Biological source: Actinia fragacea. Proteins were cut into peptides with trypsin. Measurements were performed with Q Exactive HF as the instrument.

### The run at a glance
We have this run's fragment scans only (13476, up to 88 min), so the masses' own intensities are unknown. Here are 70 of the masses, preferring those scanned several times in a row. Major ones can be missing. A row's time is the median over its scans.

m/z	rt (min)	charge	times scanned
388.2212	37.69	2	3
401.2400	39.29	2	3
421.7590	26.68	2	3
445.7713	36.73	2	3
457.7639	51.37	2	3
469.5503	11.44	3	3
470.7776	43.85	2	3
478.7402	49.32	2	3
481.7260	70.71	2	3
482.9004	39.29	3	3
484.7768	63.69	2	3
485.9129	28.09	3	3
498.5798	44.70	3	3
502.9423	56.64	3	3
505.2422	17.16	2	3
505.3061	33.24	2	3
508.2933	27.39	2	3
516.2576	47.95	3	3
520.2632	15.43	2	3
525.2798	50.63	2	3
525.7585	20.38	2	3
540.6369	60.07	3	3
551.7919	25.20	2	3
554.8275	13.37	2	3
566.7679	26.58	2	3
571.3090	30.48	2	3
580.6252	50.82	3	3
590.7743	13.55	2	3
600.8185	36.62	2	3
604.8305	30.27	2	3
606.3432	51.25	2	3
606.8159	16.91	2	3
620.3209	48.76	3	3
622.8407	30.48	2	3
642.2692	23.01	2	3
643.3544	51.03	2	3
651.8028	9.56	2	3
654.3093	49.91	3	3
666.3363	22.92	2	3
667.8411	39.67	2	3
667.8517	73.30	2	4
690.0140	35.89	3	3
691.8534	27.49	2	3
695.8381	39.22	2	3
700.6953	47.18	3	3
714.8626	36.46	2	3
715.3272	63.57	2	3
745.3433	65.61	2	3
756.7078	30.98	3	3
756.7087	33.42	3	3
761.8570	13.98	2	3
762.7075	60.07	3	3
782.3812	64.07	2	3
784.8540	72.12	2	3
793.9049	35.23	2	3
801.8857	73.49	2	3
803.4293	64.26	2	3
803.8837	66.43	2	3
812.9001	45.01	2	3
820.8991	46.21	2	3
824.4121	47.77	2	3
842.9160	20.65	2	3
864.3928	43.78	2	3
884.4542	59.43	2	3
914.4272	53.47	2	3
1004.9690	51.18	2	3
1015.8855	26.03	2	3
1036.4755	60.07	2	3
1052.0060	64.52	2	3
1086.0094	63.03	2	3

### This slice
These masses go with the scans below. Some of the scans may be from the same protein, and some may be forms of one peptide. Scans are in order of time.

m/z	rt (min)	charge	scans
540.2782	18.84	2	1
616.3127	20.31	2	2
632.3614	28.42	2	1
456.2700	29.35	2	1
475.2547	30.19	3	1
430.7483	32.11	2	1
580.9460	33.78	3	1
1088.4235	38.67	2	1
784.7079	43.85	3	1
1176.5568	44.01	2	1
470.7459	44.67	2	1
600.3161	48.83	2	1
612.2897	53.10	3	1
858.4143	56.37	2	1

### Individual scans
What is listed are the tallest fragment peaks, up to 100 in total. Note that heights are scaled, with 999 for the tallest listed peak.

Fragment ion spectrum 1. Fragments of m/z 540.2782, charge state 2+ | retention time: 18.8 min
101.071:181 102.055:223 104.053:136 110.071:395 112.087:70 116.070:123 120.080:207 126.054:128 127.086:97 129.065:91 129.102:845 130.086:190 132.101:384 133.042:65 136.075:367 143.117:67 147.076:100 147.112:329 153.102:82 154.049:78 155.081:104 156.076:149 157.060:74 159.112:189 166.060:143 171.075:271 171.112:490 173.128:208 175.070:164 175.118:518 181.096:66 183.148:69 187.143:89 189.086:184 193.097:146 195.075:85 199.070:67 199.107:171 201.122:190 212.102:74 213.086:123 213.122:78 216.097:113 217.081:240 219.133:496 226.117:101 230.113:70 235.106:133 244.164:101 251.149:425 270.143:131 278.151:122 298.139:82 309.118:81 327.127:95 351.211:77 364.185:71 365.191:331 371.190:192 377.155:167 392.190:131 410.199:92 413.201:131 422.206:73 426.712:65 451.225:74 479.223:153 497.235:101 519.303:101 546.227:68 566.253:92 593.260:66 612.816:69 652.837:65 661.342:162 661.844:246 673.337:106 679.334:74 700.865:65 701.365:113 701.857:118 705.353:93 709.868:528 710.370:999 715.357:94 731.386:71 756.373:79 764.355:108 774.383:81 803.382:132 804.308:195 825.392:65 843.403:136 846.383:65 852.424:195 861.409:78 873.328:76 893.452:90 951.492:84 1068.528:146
Interpreted peaks: 110.071 (imm(H)), 132.101 (y1+), 201.122 (y2-H2O+), 219.133 (y2+), 251.149 (b2+), 365.191 (b3+), 422.206 (b9-H2O++), 673.337 (b7+), 715.357 (y8+), 756.373 (b8-H2O+), 774.383 (b8+), 843.403 (b9-H2O+), 861.409 (b9+)
Leading candidate: IHNPPGGTSSL
Probability: 99%
From: dihydropyrimidinase (LOC116307765, A0A6P8JAU8, Actinia tenebrosa)

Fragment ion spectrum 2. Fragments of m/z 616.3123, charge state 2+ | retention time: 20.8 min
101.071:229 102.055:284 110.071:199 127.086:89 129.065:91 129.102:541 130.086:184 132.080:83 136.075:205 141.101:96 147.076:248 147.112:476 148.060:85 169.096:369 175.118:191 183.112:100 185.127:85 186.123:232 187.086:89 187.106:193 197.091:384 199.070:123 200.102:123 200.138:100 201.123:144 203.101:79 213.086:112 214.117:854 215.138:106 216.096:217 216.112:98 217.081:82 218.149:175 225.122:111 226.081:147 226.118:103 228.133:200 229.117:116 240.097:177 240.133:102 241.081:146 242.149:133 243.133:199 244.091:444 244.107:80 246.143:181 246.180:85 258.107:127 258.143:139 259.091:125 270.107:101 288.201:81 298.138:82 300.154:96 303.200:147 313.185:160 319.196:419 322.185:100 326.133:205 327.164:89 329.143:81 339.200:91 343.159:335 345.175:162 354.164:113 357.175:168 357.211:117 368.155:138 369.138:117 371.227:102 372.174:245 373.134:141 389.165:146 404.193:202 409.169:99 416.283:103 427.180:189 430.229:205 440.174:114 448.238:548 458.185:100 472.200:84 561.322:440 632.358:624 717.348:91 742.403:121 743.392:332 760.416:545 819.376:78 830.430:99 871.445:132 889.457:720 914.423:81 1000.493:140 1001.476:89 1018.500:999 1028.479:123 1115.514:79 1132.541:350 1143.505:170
Interpreted peaks: 101.071 (imm(Q)), 102.055 (imm(E)), 129.102 (y1-H2O+), 130.086 (y1-NH3+), 147.112 (y1+), 185.127 (int(AI)), 186.123 (a2+), 197.091 (b2-NH3+), 200.102 (int(QA)), 200.138 (y2-H2O+), 201.123 (y2-NH3+), 214.117 (b2+), 215.138 (int(IE-CO)), 216.096 (int(NE-CO)), 218.149 (y2+), 225.122 (int(IE-H2O)), 226.081 (int(NE-H2O)), 240.097 (int(EQ-H2O)), 241.081 (int(EE-H2O)), 243.133 (int(IE)), 244.091 (int(NE)), 258.107 (int(EQ)), 259.091 (int(EE)), 313.185 (int(QAI)), 319.196 (y3+), 326.133 (b3-NH3+), 329.143 (int(EQA)), 343.159 (b3+), 373.134 (int(NEE)), 430.229 (y4-H2O+), 448.238 (y4+), 458.185 (int(EEQA)), 472.200 (b4+), 561.322 (y5+), 632.358 (y6+), 742.403 (y7-H2O+), 743.392 (y7-NH3+), 760.416 (y7+), 871.445 (y8-H2O+), 889.457 (y8+), 1000.493 (y9-H2O+), 1001.476 (y9-NH3+), 1018.500 (y9+), 1115.514 (y10-NH3+), 1132.541 (y10+)
Leading candidate: VNEEQAIETAK
Probability: 99%
From: Ubiquitin-conjugating enzyme E2 N (LOC116301426, A0A6P8IHZ7, Actinia tenebrosa)

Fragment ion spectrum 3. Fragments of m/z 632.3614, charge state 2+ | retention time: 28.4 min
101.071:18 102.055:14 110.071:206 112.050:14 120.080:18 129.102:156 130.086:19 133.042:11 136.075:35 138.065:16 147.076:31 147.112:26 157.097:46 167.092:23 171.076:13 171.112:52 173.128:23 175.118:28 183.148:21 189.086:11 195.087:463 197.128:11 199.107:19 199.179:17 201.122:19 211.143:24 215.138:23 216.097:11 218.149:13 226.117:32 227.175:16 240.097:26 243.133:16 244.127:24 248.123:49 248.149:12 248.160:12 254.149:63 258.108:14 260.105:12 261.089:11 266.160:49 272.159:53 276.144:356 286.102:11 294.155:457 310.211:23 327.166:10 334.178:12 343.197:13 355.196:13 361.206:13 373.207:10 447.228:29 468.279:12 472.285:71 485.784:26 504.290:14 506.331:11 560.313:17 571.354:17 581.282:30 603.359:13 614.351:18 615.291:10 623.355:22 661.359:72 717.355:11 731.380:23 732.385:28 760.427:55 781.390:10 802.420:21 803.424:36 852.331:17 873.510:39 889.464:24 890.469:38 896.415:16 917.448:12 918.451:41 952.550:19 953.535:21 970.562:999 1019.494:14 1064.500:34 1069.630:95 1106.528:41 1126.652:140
Interpreted peaks: 101.071 (imm(Q)), 110.071 (imm(H)), 129.102 (int(GV-CO)), 157.097 (int(GV)), 167.092 (a2+), 173.128 (int(VT-CO)), 175.118 (y1+), 183.148 (int(PL-CO)), 195.087 (b2+), 197.128 (int(VP)), 201.122 (int(VT)), 211.143 (int(PL)), 215.138 (int(TI)), 216.097 (int(SQ)), 254.149 (int(GVP)), 266.160 (a3+), 276.144 (b3-H2O+), 294.155 (b3+), 310.211 (int(VPL)), 447.228 (y4+), 485.784 (y9++), 504.290 (b5+), 560.313 (y5+), 603.359 (b6+), 623.355 (p-H2O++), 661.359 (y6+), 760.427 (y7+), 873.510 (y8+), 952.550 (y9-H2O+), 953.535 (y9-NH3+), 970.562 (y9+), 1069.630 (y10+), 1126.652 (y11+)
Leading candidate: HGVPLVTISQGR
Probability: 99%
From: dihydropyrimidinase (LOC116307765, A0A6P8JAU8, Actinia tenebrosa)

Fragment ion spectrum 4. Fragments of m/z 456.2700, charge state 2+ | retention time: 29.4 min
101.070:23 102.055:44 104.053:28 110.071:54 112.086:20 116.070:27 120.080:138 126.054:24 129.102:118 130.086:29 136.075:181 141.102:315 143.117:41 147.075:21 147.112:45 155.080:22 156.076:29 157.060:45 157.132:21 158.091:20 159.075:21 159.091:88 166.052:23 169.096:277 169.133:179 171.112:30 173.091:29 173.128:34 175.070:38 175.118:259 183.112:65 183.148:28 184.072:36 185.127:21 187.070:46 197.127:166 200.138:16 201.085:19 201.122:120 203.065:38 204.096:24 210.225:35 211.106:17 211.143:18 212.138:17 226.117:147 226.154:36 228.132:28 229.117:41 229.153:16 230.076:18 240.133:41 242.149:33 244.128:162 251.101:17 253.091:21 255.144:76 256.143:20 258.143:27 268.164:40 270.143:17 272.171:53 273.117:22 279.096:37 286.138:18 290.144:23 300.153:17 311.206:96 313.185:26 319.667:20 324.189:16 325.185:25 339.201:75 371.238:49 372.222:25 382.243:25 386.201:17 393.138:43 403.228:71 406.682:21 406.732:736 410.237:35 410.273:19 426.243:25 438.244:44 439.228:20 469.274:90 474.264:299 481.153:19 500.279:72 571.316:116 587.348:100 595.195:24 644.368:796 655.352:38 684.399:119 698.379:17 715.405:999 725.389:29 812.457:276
Interpreted peaks: 112.086 (imm(R-NH3)), 141.102 (int(PA-CO)), 143.117 (int(GL-CO)), 157.132 (int(LA-CO)), 158.091 (y1-NH3+), 169.096 (int(PA)), 169.133 (a2+), 171.112 (int(GL)), 175.118 (y1+), 185.127 (int(LA)), 197.127 (b2+), 201.122 (int(ID-CO)), 226.117 (int(PAG)), 229.117 (int(ID)), 242.149 (int(AGL)), 268.164 (b3+), 273.117 (y2-NH3+), 290.144 (y2+), 300.153 (int(AID)), 313.185 (int(AGLA)), 325.185 (b4+), 339.201 (int(PAGL)), 386.201 (y3-NH3+), 403.228 (y3+), 406.732 (y8++), 410.237 (int(PAGLA)), 474.264 (y4+), 587.348 (y5+), 644.368 (y6+), 698.379 (y7-NH3+), 715.405 (y7+), 812.457 (y8+)
Leading candidate: VPAGLAIDR
Probability: 99%
From: Cuticle collagen 1-like (LOC116299669, A0A6P8IDG1, Actinia tenebrosa)

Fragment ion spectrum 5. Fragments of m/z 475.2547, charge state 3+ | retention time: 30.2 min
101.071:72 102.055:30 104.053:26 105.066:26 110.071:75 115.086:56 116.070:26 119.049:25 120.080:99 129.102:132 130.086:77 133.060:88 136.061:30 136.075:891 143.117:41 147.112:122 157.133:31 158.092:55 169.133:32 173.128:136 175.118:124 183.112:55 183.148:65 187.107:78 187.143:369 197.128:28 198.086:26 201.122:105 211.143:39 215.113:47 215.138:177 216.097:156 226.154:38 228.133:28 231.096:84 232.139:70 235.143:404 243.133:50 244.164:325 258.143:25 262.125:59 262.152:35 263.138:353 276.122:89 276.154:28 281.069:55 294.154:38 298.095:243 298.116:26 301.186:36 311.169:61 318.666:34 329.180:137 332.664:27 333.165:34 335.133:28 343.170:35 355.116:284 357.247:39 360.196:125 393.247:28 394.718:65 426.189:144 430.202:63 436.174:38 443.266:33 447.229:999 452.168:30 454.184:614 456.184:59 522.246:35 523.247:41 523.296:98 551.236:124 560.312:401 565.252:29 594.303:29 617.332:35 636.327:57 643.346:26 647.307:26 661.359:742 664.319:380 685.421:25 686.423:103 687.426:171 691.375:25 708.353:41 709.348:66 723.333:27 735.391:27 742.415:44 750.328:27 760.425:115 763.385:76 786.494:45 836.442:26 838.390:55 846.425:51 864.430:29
Compared with scan 3, the neutral mass is about 160.03 Da heavier. Shared peaks include that scan's y1+, y4+, y5+, y6+ and y7+. Moved by the same mass: scan 3's b2+ to 355.116 (b3+ here), b3+ to 454.184 (b4+ here), b5+ to 664.319 (b6+ here), b6+ to 763.385 (b7+ here).
Interpreted peaks: 101.071 (imm(Q)), 110.071 (imm(H)), 158.092 (y1-NH3+), 169.133 (int(VP-CO)), 173.128 (int(VT-CO)), 175.118 (y1+), 183.112 (int(VT-H2O)), 183.148 (int(PL-CO)), 187.143 (int(TI-CO)), 197.128 (int(VP)), 198.086 (int(SQ-H2O)), 201.122 (int(VT)), 211.143 (int(PL)), 215.113 (y2-NH3+), 215.138 (int(TI)), 216.097 (int(SQ)), 232.139 (y2+), 276.122 (b5++), 294.154 (int(HGV)), 298.095 (b2+), 311.169 (int(ISQ-H2O)), 329.180 (int(ISQ)), 332.664 (b6++), 343.170 (y3-NH3+), 355.116 (b3+), 360.196 (y3+), 426.189 (a4+), 430.202 (y4-NH3+), 436.174 (b4-H2O+), 447.229 (y4+), 454.184 (b4+), 551.236 (b5+), 560.312 (y5+), 636.327 (a6+), 643.346 (y6-H2O+), 661.359 (y6+), 664.319 (b6+), 735.391 (a7+), 742.415 (y7-H2O+), 760.425 (y7+), 763.385 (b7+), 836.442 (a8+), 846.425 (b8-H2O+), 864.430 (b8+)
Leading candidate: C(cam)HGVPLVTISQGR
Probability: 99%
From: dihydropyrimidinase (LOC116307765, A0A6P8JAU8, Actinia tenebrosa)

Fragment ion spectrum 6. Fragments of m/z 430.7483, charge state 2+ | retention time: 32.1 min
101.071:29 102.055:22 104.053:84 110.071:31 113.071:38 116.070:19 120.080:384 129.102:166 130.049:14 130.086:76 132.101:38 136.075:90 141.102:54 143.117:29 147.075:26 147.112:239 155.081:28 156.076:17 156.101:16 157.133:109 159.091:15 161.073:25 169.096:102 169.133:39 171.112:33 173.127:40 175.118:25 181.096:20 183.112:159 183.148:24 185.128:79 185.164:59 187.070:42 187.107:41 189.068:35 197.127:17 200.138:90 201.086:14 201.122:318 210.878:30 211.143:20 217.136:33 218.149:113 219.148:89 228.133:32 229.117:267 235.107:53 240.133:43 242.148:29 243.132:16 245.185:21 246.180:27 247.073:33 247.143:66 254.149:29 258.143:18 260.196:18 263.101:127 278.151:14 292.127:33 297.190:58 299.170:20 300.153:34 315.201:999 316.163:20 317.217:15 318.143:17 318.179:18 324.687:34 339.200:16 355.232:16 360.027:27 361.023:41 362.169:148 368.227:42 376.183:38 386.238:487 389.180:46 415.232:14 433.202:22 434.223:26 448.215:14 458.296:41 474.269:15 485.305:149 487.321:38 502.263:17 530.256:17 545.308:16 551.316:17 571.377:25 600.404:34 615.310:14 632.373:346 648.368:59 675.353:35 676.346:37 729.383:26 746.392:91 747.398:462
Interpreted peaks: 120.080 (imm(F)), 129.102 (y1-H2O+), 130.086 (y1-NH3+), 141.102 (int(AP-CO)), 143.117 (int(VA-CO)), 147.112 (y1+), 169.096 (int(AP)), 171.112 (int(VA)), 200.138 (y2-H2O+), 201.122 (a2+), 218.149 (y2+), 219.148 (int(FV-CO)), 229.117 (b2+), 235.107 (int(DF-CO)), 240.133 (int(APA)), 247.143 (int(FV)), 263.101 (int(DF)), 297.190 (y3-H2O+), 315.201 (y3+), 318.179 (int(FVA)), 339.200 (int(VAPA)), 362.169 (int(DFV)), 368.227 (y4-H2O+), 376.183 (b3+), 386.238 (y4+), 415.232 (int(FVAP)), 485.305 (y5+), 632.373 (y6+), 729.383 (y7-H2O+), 747.398 (y7+)
Leading candidate: IDFVAPAK
Probability: 99%
From: dihydropyrimidinase (LOC116307765, A0A6P8JAU8, Actinia tenebrosa)

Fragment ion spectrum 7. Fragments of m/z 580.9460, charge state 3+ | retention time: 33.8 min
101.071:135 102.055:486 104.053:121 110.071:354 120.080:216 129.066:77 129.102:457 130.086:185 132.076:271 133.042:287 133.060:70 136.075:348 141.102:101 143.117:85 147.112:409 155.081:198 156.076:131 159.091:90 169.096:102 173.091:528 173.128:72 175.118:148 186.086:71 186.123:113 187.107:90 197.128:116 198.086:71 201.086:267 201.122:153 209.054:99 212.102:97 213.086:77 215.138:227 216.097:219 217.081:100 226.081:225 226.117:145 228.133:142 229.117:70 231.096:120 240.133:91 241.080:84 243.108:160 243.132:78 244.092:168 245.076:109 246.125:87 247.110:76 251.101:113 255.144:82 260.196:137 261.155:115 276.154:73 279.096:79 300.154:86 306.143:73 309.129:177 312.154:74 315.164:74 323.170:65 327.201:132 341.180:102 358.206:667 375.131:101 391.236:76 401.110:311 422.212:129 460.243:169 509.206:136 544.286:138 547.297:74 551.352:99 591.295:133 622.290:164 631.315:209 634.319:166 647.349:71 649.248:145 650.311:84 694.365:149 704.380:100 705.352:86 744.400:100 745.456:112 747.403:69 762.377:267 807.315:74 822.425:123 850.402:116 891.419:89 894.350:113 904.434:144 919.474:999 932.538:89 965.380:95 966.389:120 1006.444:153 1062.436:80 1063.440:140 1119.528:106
Interpreted peaks: 102.055 (imm(E)), 104.053 (imm(M)), 110.071 (imm(H)), 129.102 (y1-H2O+), 130.086 (y1-NH3+), 147.112 (y1+), 173.091 (a2+), 201.086 (b2+), 243.108 (int(GAN)), 260.196 (y2+), 309.129 (int(NGH)), 375.131 (int(NEM)), 391.236 (y3+), 422.212 (int(NGHL)), 509.206 (b5+), 622.290 (b6+), 634.319 (y5+), 705.352 (y6+), 762.377 (y7+), 850.402 (b8+), 891.419 (y8+), 1006.444 (y9+), 1119.528 (y10+)
Leading candidate: AENGHLIDEGANEMIK
Probability: 99%
From: dihydropyrimidinase (LOC116307765, A0A6P8JAU8, Actinia tenebrosa)

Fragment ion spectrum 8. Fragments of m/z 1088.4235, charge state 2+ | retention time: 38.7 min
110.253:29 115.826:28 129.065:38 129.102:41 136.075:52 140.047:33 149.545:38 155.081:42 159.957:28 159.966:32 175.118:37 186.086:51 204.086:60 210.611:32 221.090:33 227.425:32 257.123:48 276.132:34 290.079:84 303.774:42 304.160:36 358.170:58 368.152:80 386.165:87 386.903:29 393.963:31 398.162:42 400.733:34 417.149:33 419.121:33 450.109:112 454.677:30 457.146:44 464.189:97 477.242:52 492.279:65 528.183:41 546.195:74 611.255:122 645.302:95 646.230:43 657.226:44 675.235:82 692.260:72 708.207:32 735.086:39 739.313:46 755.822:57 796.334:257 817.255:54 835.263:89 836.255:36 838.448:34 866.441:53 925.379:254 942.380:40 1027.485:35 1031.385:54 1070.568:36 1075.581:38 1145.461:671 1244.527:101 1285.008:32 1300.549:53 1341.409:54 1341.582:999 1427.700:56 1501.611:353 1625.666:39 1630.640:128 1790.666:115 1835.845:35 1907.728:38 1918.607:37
Interpreted peaks: 129.065 (b2+), 136.075 (imm(Y)), 175.118 (y1+), 186.086 (b3+), 221.090 (int(GY)), 257.123 (b4+), 276.132 (int(QF)), 290.079 (int(EC(cam))), 304.160 (y2+), 358.170 (a5+), 368.152 (b5-H2O+), 386.165 (b5+), 419.121 (int(EC(cam)E)), 450.109 (int(C(cam)EC(cam))), 464.189 (y3+), 528.183 (b6-H2O+), 546.195 (b6+), 611.255 (y4+), 657.226 (b7-H2O+), 675.235 (b7+), 739.313 (y5+), 796.334 (y6+), 817.255 (b8-H2O+), 835.263 (b8+), 925.379 (y7+), 1031.385 (b10+), 1145.461 (y9+), 1244.527 (y10+), 1341.582 (y11+), 1501.611 (y12+), 1630.640 (y13+), 1790.666 (y14+)
Leading candidate: GAGAEC(cam)EC(cam)PVGYEGQFC(cam)ER
Probability: 90%
From: Sushi, von Willebrand factor type A, EGF and pentraxin domain-containing protein 1-like (LOC116298780, A0A6P8ID34, Actinia tenebrosa)

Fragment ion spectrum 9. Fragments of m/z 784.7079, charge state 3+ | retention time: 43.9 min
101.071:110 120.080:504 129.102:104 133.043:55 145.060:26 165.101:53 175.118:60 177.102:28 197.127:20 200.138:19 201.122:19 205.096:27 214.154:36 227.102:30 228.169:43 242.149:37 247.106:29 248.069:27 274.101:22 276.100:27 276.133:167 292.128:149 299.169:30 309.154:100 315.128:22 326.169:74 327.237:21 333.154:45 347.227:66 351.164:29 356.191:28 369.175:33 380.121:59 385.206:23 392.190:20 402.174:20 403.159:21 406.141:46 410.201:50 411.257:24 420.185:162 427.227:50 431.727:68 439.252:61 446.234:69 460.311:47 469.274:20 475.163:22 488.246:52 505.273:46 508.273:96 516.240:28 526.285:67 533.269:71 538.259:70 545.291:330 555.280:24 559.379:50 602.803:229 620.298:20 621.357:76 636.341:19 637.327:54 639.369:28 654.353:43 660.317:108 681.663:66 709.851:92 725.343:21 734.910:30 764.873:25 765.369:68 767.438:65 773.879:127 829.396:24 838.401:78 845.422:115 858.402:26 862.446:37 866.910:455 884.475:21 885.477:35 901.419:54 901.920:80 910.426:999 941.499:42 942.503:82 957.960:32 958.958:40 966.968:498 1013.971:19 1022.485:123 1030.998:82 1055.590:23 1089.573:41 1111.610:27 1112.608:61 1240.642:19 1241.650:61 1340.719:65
Interpreted peaks: 101.071 (imm(Q)), 120.080 (imm(F)), 145.060 (b2+), 175.118 (y1+), 177.102 (int(GF-CO)), 197.127 (int(VP)), 201.122 (int(LS)), 205.096 (int(GF)), 214.154 (int(QL-CO)), 242.149 (int(QL)), 274.101 (int(SGE)), 276.133 (int(FQ)), 292.128 (b3+), 315.128 (int(GEQ)), 333.154 (int(GFQ)), 392.190 (a4+), 402.174 (b4-H2O+), 403.159 (b4-NH3+), 420.185 (b4+), 431.727 (y7++), 446.234 (y4+), 488.246 (int(QVPY)), 505.273 (a5+), 516.240 (b5-NH3+), 533.269 (b5+), 545.291 (y9++), 602.803 (y10++), 620.298 (b6+), 660.317 (y11++), 709.851 (y12++), 764.873 (y13-H2O++), 765.369 (y13-NH3++), 773.879 (y13++), 829.396 (y14-H2O++), 838.401 (y14++), 845.422 (y7-NH3+), 858.402 (y15-NH3++), 862.446 (y7+), 866.910 (y15++), 901.419 (y16-H2O++), 901.920 (y16-NH3++), 910.426 (y16++), 957.960 (y17-H2O++), 966.968 (y17++), 1022.485 (y18-NH3++), 1030.998 (y18++), 1089.573 (y9+)
Leading candidate: SGFQLSGEQVDDQVPYRPSSR
Probability: 90%
From: dihydropyrimidinase (LOC116307765, A0A6P8JAU8, Actinia tenebrosa)

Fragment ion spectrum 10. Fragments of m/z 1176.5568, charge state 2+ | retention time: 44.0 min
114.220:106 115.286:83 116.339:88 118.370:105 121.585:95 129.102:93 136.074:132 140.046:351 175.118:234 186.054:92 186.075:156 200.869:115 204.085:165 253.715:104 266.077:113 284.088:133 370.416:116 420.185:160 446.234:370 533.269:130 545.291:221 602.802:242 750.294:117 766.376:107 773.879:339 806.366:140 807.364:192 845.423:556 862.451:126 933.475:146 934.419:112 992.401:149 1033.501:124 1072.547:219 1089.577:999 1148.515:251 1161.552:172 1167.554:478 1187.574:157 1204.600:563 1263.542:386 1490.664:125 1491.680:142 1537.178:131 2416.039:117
Same neutral mass as scan 9, in a different charge state and at about the same time. Recurring here: that scan's b4+, b5+, y1+, y4+, y7+, y9+, y10++ and y13++.
Interpreted peaks: 136.074 (imm(Y)), 175.118 (y1+), 420.185 (b4+), 446.234 (y4+), 533.269 (b5+), 602.802 (y10++), 773.879 (y13++), 806.366 (b8+), 845.423 (y7-NH3+), 862.451 (y7+), 934.419 (b9+), 1033.501 (b10+), 1072.547 (y9-NH3+), 1089.577 (y9+), 1148.515 (b11+), 1167.554 (p-H2O++), 1187.574 (y10-NH3+), 1204.600 (y10+), 1263.542 (b12+), 1490.664 (b14+), 1491.680 (b14+ iso1)
Leading candidate: SGFQLSGEQVDDQVPYRPSSR
Probability: 90%
From: dihydropyrimidinase (LOC116307765, A0A6P8JAU8, Actinia tenebrosa)

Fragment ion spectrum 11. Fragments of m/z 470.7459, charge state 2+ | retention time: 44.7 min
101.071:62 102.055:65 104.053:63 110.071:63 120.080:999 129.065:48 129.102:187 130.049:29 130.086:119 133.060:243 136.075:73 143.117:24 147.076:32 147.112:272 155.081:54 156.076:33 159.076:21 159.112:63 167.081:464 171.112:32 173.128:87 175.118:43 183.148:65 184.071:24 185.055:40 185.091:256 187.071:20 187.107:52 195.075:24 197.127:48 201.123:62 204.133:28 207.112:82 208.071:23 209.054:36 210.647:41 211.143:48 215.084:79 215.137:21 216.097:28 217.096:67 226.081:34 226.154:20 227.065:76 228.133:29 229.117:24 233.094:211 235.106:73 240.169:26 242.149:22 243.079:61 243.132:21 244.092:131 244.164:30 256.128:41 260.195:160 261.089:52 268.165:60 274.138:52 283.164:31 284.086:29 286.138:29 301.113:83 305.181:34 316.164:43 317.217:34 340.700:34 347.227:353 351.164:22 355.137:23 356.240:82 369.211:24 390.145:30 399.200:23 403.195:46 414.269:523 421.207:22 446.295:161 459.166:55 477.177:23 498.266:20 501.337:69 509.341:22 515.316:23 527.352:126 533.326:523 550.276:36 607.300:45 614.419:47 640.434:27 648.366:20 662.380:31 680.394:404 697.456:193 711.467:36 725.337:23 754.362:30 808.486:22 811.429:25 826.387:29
Interpreted peaks: 102.055 (a1+), 104.053 (imm(M)), 120.080 (imm(F)), 129.102 (y1-H2O+), 130.086 (y1-NH3+), 147.112 (y1+), 159.112 (int(SV-CO)), 173.128 (int(SL-CO)), 187.107 (int(SV)), 201.123 (int(SL)), 207.112 (int(FS-CO)), 215.137 (y4-NH3++), 217.096 (int(FS-H2O)), 233.094 (a2+), 235.106 (int(FS)), 243.079 (b2-H2O+), 256.128 (int(SVS-H2O)), 260.195 (y2+), 261.089 (b2+), 274.138 (int(SVS)), 340.700 (y6++), 347.227 (y3+), 390.145 (b3-H2O+), 421.207 (int(FSVS)), 446.295 (y4+), 477.177 (b4-H2O+), 515.316 (y5-H2O+), 533.326 (y5+), 662.380 (y6-H2O+), 680.394 (y6+), 811.429 (y7+)
Leading candidate: EMFSVSLK
Probability: 99%
From: Sushi, von Willebrand factor type A, EGF and pentraxin domain-containing protein 1-like (LOC116298780, A0A6P8ID34, Actinia tenebrosa)
Probably mixed in: DQGIIPGIK (2+), giving 244.092 (b2+), 301.113 (b3+), 317.217 (y3+), 414.269 (y4+), 527.352 (y5+), 640.434 (y6+), 697.456 (y7+)

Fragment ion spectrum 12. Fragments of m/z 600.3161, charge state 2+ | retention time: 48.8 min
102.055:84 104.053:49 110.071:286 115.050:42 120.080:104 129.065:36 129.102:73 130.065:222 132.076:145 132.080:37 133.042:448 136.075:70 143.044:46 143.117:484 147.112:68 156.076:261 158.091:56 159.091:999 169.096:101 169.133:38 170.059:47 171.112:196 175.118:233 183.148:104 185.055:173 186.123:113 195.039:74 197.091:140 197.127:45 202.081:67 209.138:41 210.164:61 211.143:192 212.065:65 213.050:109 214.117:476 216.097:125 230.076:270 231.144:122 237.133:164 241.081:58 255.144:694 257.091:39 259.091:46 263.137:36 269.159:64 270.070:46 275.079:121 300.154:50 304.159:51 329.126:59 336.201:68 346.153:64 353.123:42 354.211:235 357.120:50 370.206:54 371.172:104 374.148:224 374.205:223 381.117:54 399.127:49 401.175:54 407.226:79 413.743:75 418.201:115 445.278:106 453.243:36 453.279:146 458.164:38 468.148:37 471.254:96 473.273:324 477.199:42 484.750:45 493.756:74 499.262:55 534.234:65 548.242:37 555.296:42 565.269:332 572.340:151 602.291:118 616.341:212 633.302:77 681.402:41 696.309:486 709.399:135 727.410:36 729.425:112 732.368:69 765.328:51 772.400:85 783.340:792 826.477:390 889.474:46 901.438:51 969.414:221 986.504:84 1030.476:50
Interpreted peaks: 110.071 (imm(H)), 133.042 (imm(C(cam))), 136.075 (imm(Y)), 186.123 (a2+), 197.091 (b2-NH3+), 214.117 (b2+), 237.133 (y2-H2O+), 255.144 (y2+), 336.201 (y3-H2O+), 346.153 (a3+), 354.211 (y3+), 357.120 (b3-NH3+), 371.172 (int(C(cam)PL)), 374.148 (b3+), 374.205 (int(PLY)), 413.743 (y7++), 453.279 (y4+), 473.273 (int(PLYV)), 493.756 (y8++), 499.262 (int(YVVH)), 534.234 (int(C(cam)PLY)), 572.340 (int(PLYVV)), 616.341 (y5+), 709.399 (int(PLYVVH)), 729.425 (y6+), 826.477 (y7+), 986.504 (y8+)
Leading candidate: VNC(cam)PLYVVHV
Probability: 99%
From: dihydropyrimidinase (LOC116307765, A0A6P8JAU8, Actinia tenebrosa)

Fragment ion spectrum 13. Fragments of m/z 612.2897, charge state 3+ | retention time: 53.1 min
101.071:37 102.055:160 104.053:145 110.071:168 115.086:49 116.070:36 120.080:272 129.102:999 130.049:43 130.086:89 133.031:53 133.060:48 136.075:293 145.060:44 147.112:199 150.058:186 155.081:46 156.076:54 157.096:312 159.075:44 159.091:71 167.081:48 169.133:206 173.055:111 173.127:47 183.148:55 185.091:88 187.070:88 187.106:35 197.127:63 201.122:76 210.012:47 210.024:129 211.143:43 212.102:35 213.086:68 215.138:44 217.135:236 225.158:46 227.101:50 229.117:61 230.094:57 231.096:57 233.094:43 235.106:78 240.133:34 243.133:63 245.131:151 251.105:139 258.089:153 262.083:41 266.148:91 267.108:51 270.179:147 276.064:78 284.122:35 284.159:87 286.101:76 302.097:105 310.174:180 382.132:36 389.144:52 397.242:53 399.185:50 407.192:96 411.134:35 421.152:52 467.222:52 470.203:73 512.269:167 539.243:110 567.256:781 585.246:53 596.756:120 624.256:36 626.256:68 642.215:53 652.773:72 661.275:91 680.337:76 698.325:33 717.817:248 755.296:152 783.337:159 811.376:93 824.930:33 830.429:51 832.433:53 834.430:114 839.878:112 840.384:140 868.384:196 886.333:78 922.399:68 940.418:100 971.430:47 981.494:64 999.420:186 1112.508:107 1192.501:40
Interpreted peaks: 102.055 (imm(E)), 104.053 (imm(M)), 110.071 (imm(H)), 129.102 (a2+), 130.086 (y1-NH3+), 136.075 (imm(Y)), 147.112 (y1+), 157.096 (b2+), 183.148 (int(IP-CO)), 211.143 (int(IP)), 215.138 (int(LE-CO)), 217.135 (int(LM-CO)), 230.094 (int(PC(cam)-CO)), 243.133 (int(LE)), 245.131 (int(LM)), 258.089 (int(PC(cam))), 267.108 (int(HE)), 270.179 (b3+), 310.174 (y2+), 382.132 (int(EDH)), 421.152 (int(PC(cam)Y)), 470.203 (y3+), 539.243 (y8++), 567.256 (y4+), 596.756 (y9++), 661.275 (y10++), 680.337 (y5+), 717.817 (y11++), 783.337 (y12++), 811.376 (y6+), 839.878 (y13++), 840.384 (y13++ iso1), 940.418 (y7+), 1192.501 (y9+)
Leading candidate: GVLMLEDHEMIPC(cam)YK
Probability: 99%
From: dihydropyrimidinase (LOC116307765, A0A6P8JAU8, Actinia tenebrosa)

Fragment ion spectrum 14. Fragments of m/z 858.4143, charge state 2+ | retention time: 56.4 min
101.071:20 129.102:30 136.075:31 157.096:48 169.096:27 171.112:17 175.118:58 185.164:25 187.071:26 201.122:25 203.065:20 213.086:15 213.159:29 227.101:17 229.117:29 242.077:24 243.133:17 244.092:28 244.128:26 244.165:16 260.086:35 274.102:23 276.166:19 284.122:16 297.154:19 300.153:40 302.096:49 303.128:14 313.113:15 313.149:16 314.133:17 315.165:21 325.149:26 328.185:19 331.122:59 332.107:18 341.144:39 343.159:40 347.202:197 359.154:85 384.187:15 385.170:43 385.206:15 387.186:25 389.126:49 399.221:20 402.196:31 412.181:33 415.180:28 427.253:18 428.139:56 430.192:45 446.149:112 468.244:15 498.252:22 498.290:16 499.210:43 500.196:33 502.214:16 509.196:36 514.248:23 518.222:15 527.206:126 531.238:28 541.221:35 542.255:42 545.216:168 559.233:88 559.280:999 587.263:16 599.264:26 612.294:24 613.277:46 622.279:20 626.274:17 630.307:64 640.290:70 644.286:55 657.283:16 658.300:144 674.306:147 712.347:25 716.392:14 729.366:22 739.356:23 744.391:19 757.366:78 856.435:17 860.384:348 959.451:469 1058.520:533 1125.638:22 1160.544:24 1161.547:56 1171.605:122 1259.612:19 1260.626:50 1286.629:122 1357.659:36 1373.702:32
Interpreted peaks: 129.102 (a2+), 157.096 (b2+), 175.118 (y1+), 185.164 (int(IV-CO)), 187.071 (int(DA)), 201.122 (int(DI-CO)), 203.065 (int(SD)), 213.086 (int(DP)), 213.159 (int(IV)), 229.117 (int(DI)), 242.077 (int(GSD-H2O)), 244.128 (b3+), 260.086 (int(GSD)), 274.102 (int(SDA)), 276.166 (y2+), 284.122 (int(PDA)), 300.153 (int(ADI)), 302.096 (int(DAD)), 328.185 (int(DIV)), 331.122 (int(GSDA)), 341.144 (b4-H2O+), 347.202 (y3+), 359.154 (b4+), 385.170 (int(PDAT)), 389.126 (int(SDAD)), 399.221 (int(ADIV)), 402.196 (a5+), 412.181 (b5-H2O+), 415.180 (int(DADI)), 427.253 (int(DIVV)), 430.192 (b5+), 527.206 (b6-H2O+), 542.255 (y5-NH3+), 545.216 (b6+), 559.280 (y5+), 630.307 (a7+), 640.290 (b7-H2O+), 657.283 (y6-NH3+), 658.300 (b7+), 674.306 (y6+), 739.356 (b8-H2O+), 757.366 (b8+), 856.435 (b9+), 860.384 (y7+), 959.451 (y8+), 1058.520 (y9+), 1171.605 (y10+), 1286.629 (y11+), 1357.659 (y12+)
Leading candidate: VGSDADIVVWDPDATR
Probability: 99%
From: dihydropyrimidinase (LOC116307765, A0A6P8JAU8, Actinia tenebrosa)

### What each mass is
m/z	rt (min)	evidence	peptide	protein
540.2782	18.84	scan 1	IHNPPGGTSSL	dihydropyrimidinase (A0A6P8JAU8)
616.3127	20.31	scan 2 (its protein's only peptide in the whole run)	VNEEQAIETAK	Ubiquitin-conjugating enzyme E2 N (A0A6P8IHZ7) (rests on one peptide)
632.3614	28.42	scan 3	HGVPLVTISQGR	dihydropyrimidinase (A0A6P8JAU8)
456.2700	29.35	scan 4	VPAGLAIDR	Cuticle collagen 1-like (A0A6P8IDG1)
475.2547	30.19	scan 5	C(cam)HGVPLVTISQGR	dihydropyrimidinase (A0A6P8JAU8)
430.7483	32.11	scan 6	IDFVAPAK	dihydropyrimidinase (A0A6P8JAU8)
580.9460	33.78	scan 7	AENGHLIDEGANEMIK	dihydropyrimidinase (A0A6P8JAU8)
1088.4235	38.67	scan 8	GAGAEC(cam)EC(cam)PVGYEGQFC(cam)ER	Sushi, von Willebrand factor type A, EGF and pentraxin domain-containing protein 1-like (A0A6P8ID34)
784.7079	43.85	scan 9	SGFQLSGEQVDDQVPYRPSSR	dihydropyrimidinase (A0A6P8JAU8)
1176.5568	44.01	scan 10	SGFQLSGEQVDDQVPYRPSSR	dihydropyrimidinase (A0A6P8JAU8)
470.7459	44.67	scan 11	EMFSVSLK	Sushi, von Willebrand factor type A, EGF and pentraxin domain-containing protein 1-like (A0A6P8ID34)
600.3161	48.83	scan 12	VNC(cam)PLYVVHV	dihydropyrimidinase (A0A6P8JAU8)
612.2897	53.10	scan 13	GVLMLEDHEMIPC(cam)YK	dihydropyrimidinase (A0A6P8JAU8)
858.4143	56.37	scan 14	VGSDADIVVWDPDATR	dihydropyrimidinase (A0A6P8JAU8)

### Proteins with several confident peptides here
- Scans 1, 3, 5, 6, 7, 9, 10, 12, 13 and 14: 9 peptides of dihydropyrimidinase (LOC116307765, A0A6P8JAU8, Actinia tenebrosa). These scans cover residues 99-106, 166-180, 193-208, 240-249, 397-412, 433-445 and 534-565 of its 568 residues.
- Scans 8 and 11: 2 peptides of Sushi, von Willebrand factor type A, EGF and pentraxin domain-containing protein 1-like (LOC116298780, A0A6P8ID34, Actinia tenebrosa). These scans cover residues 593-600 and 1242-1260 of its 2632 residues.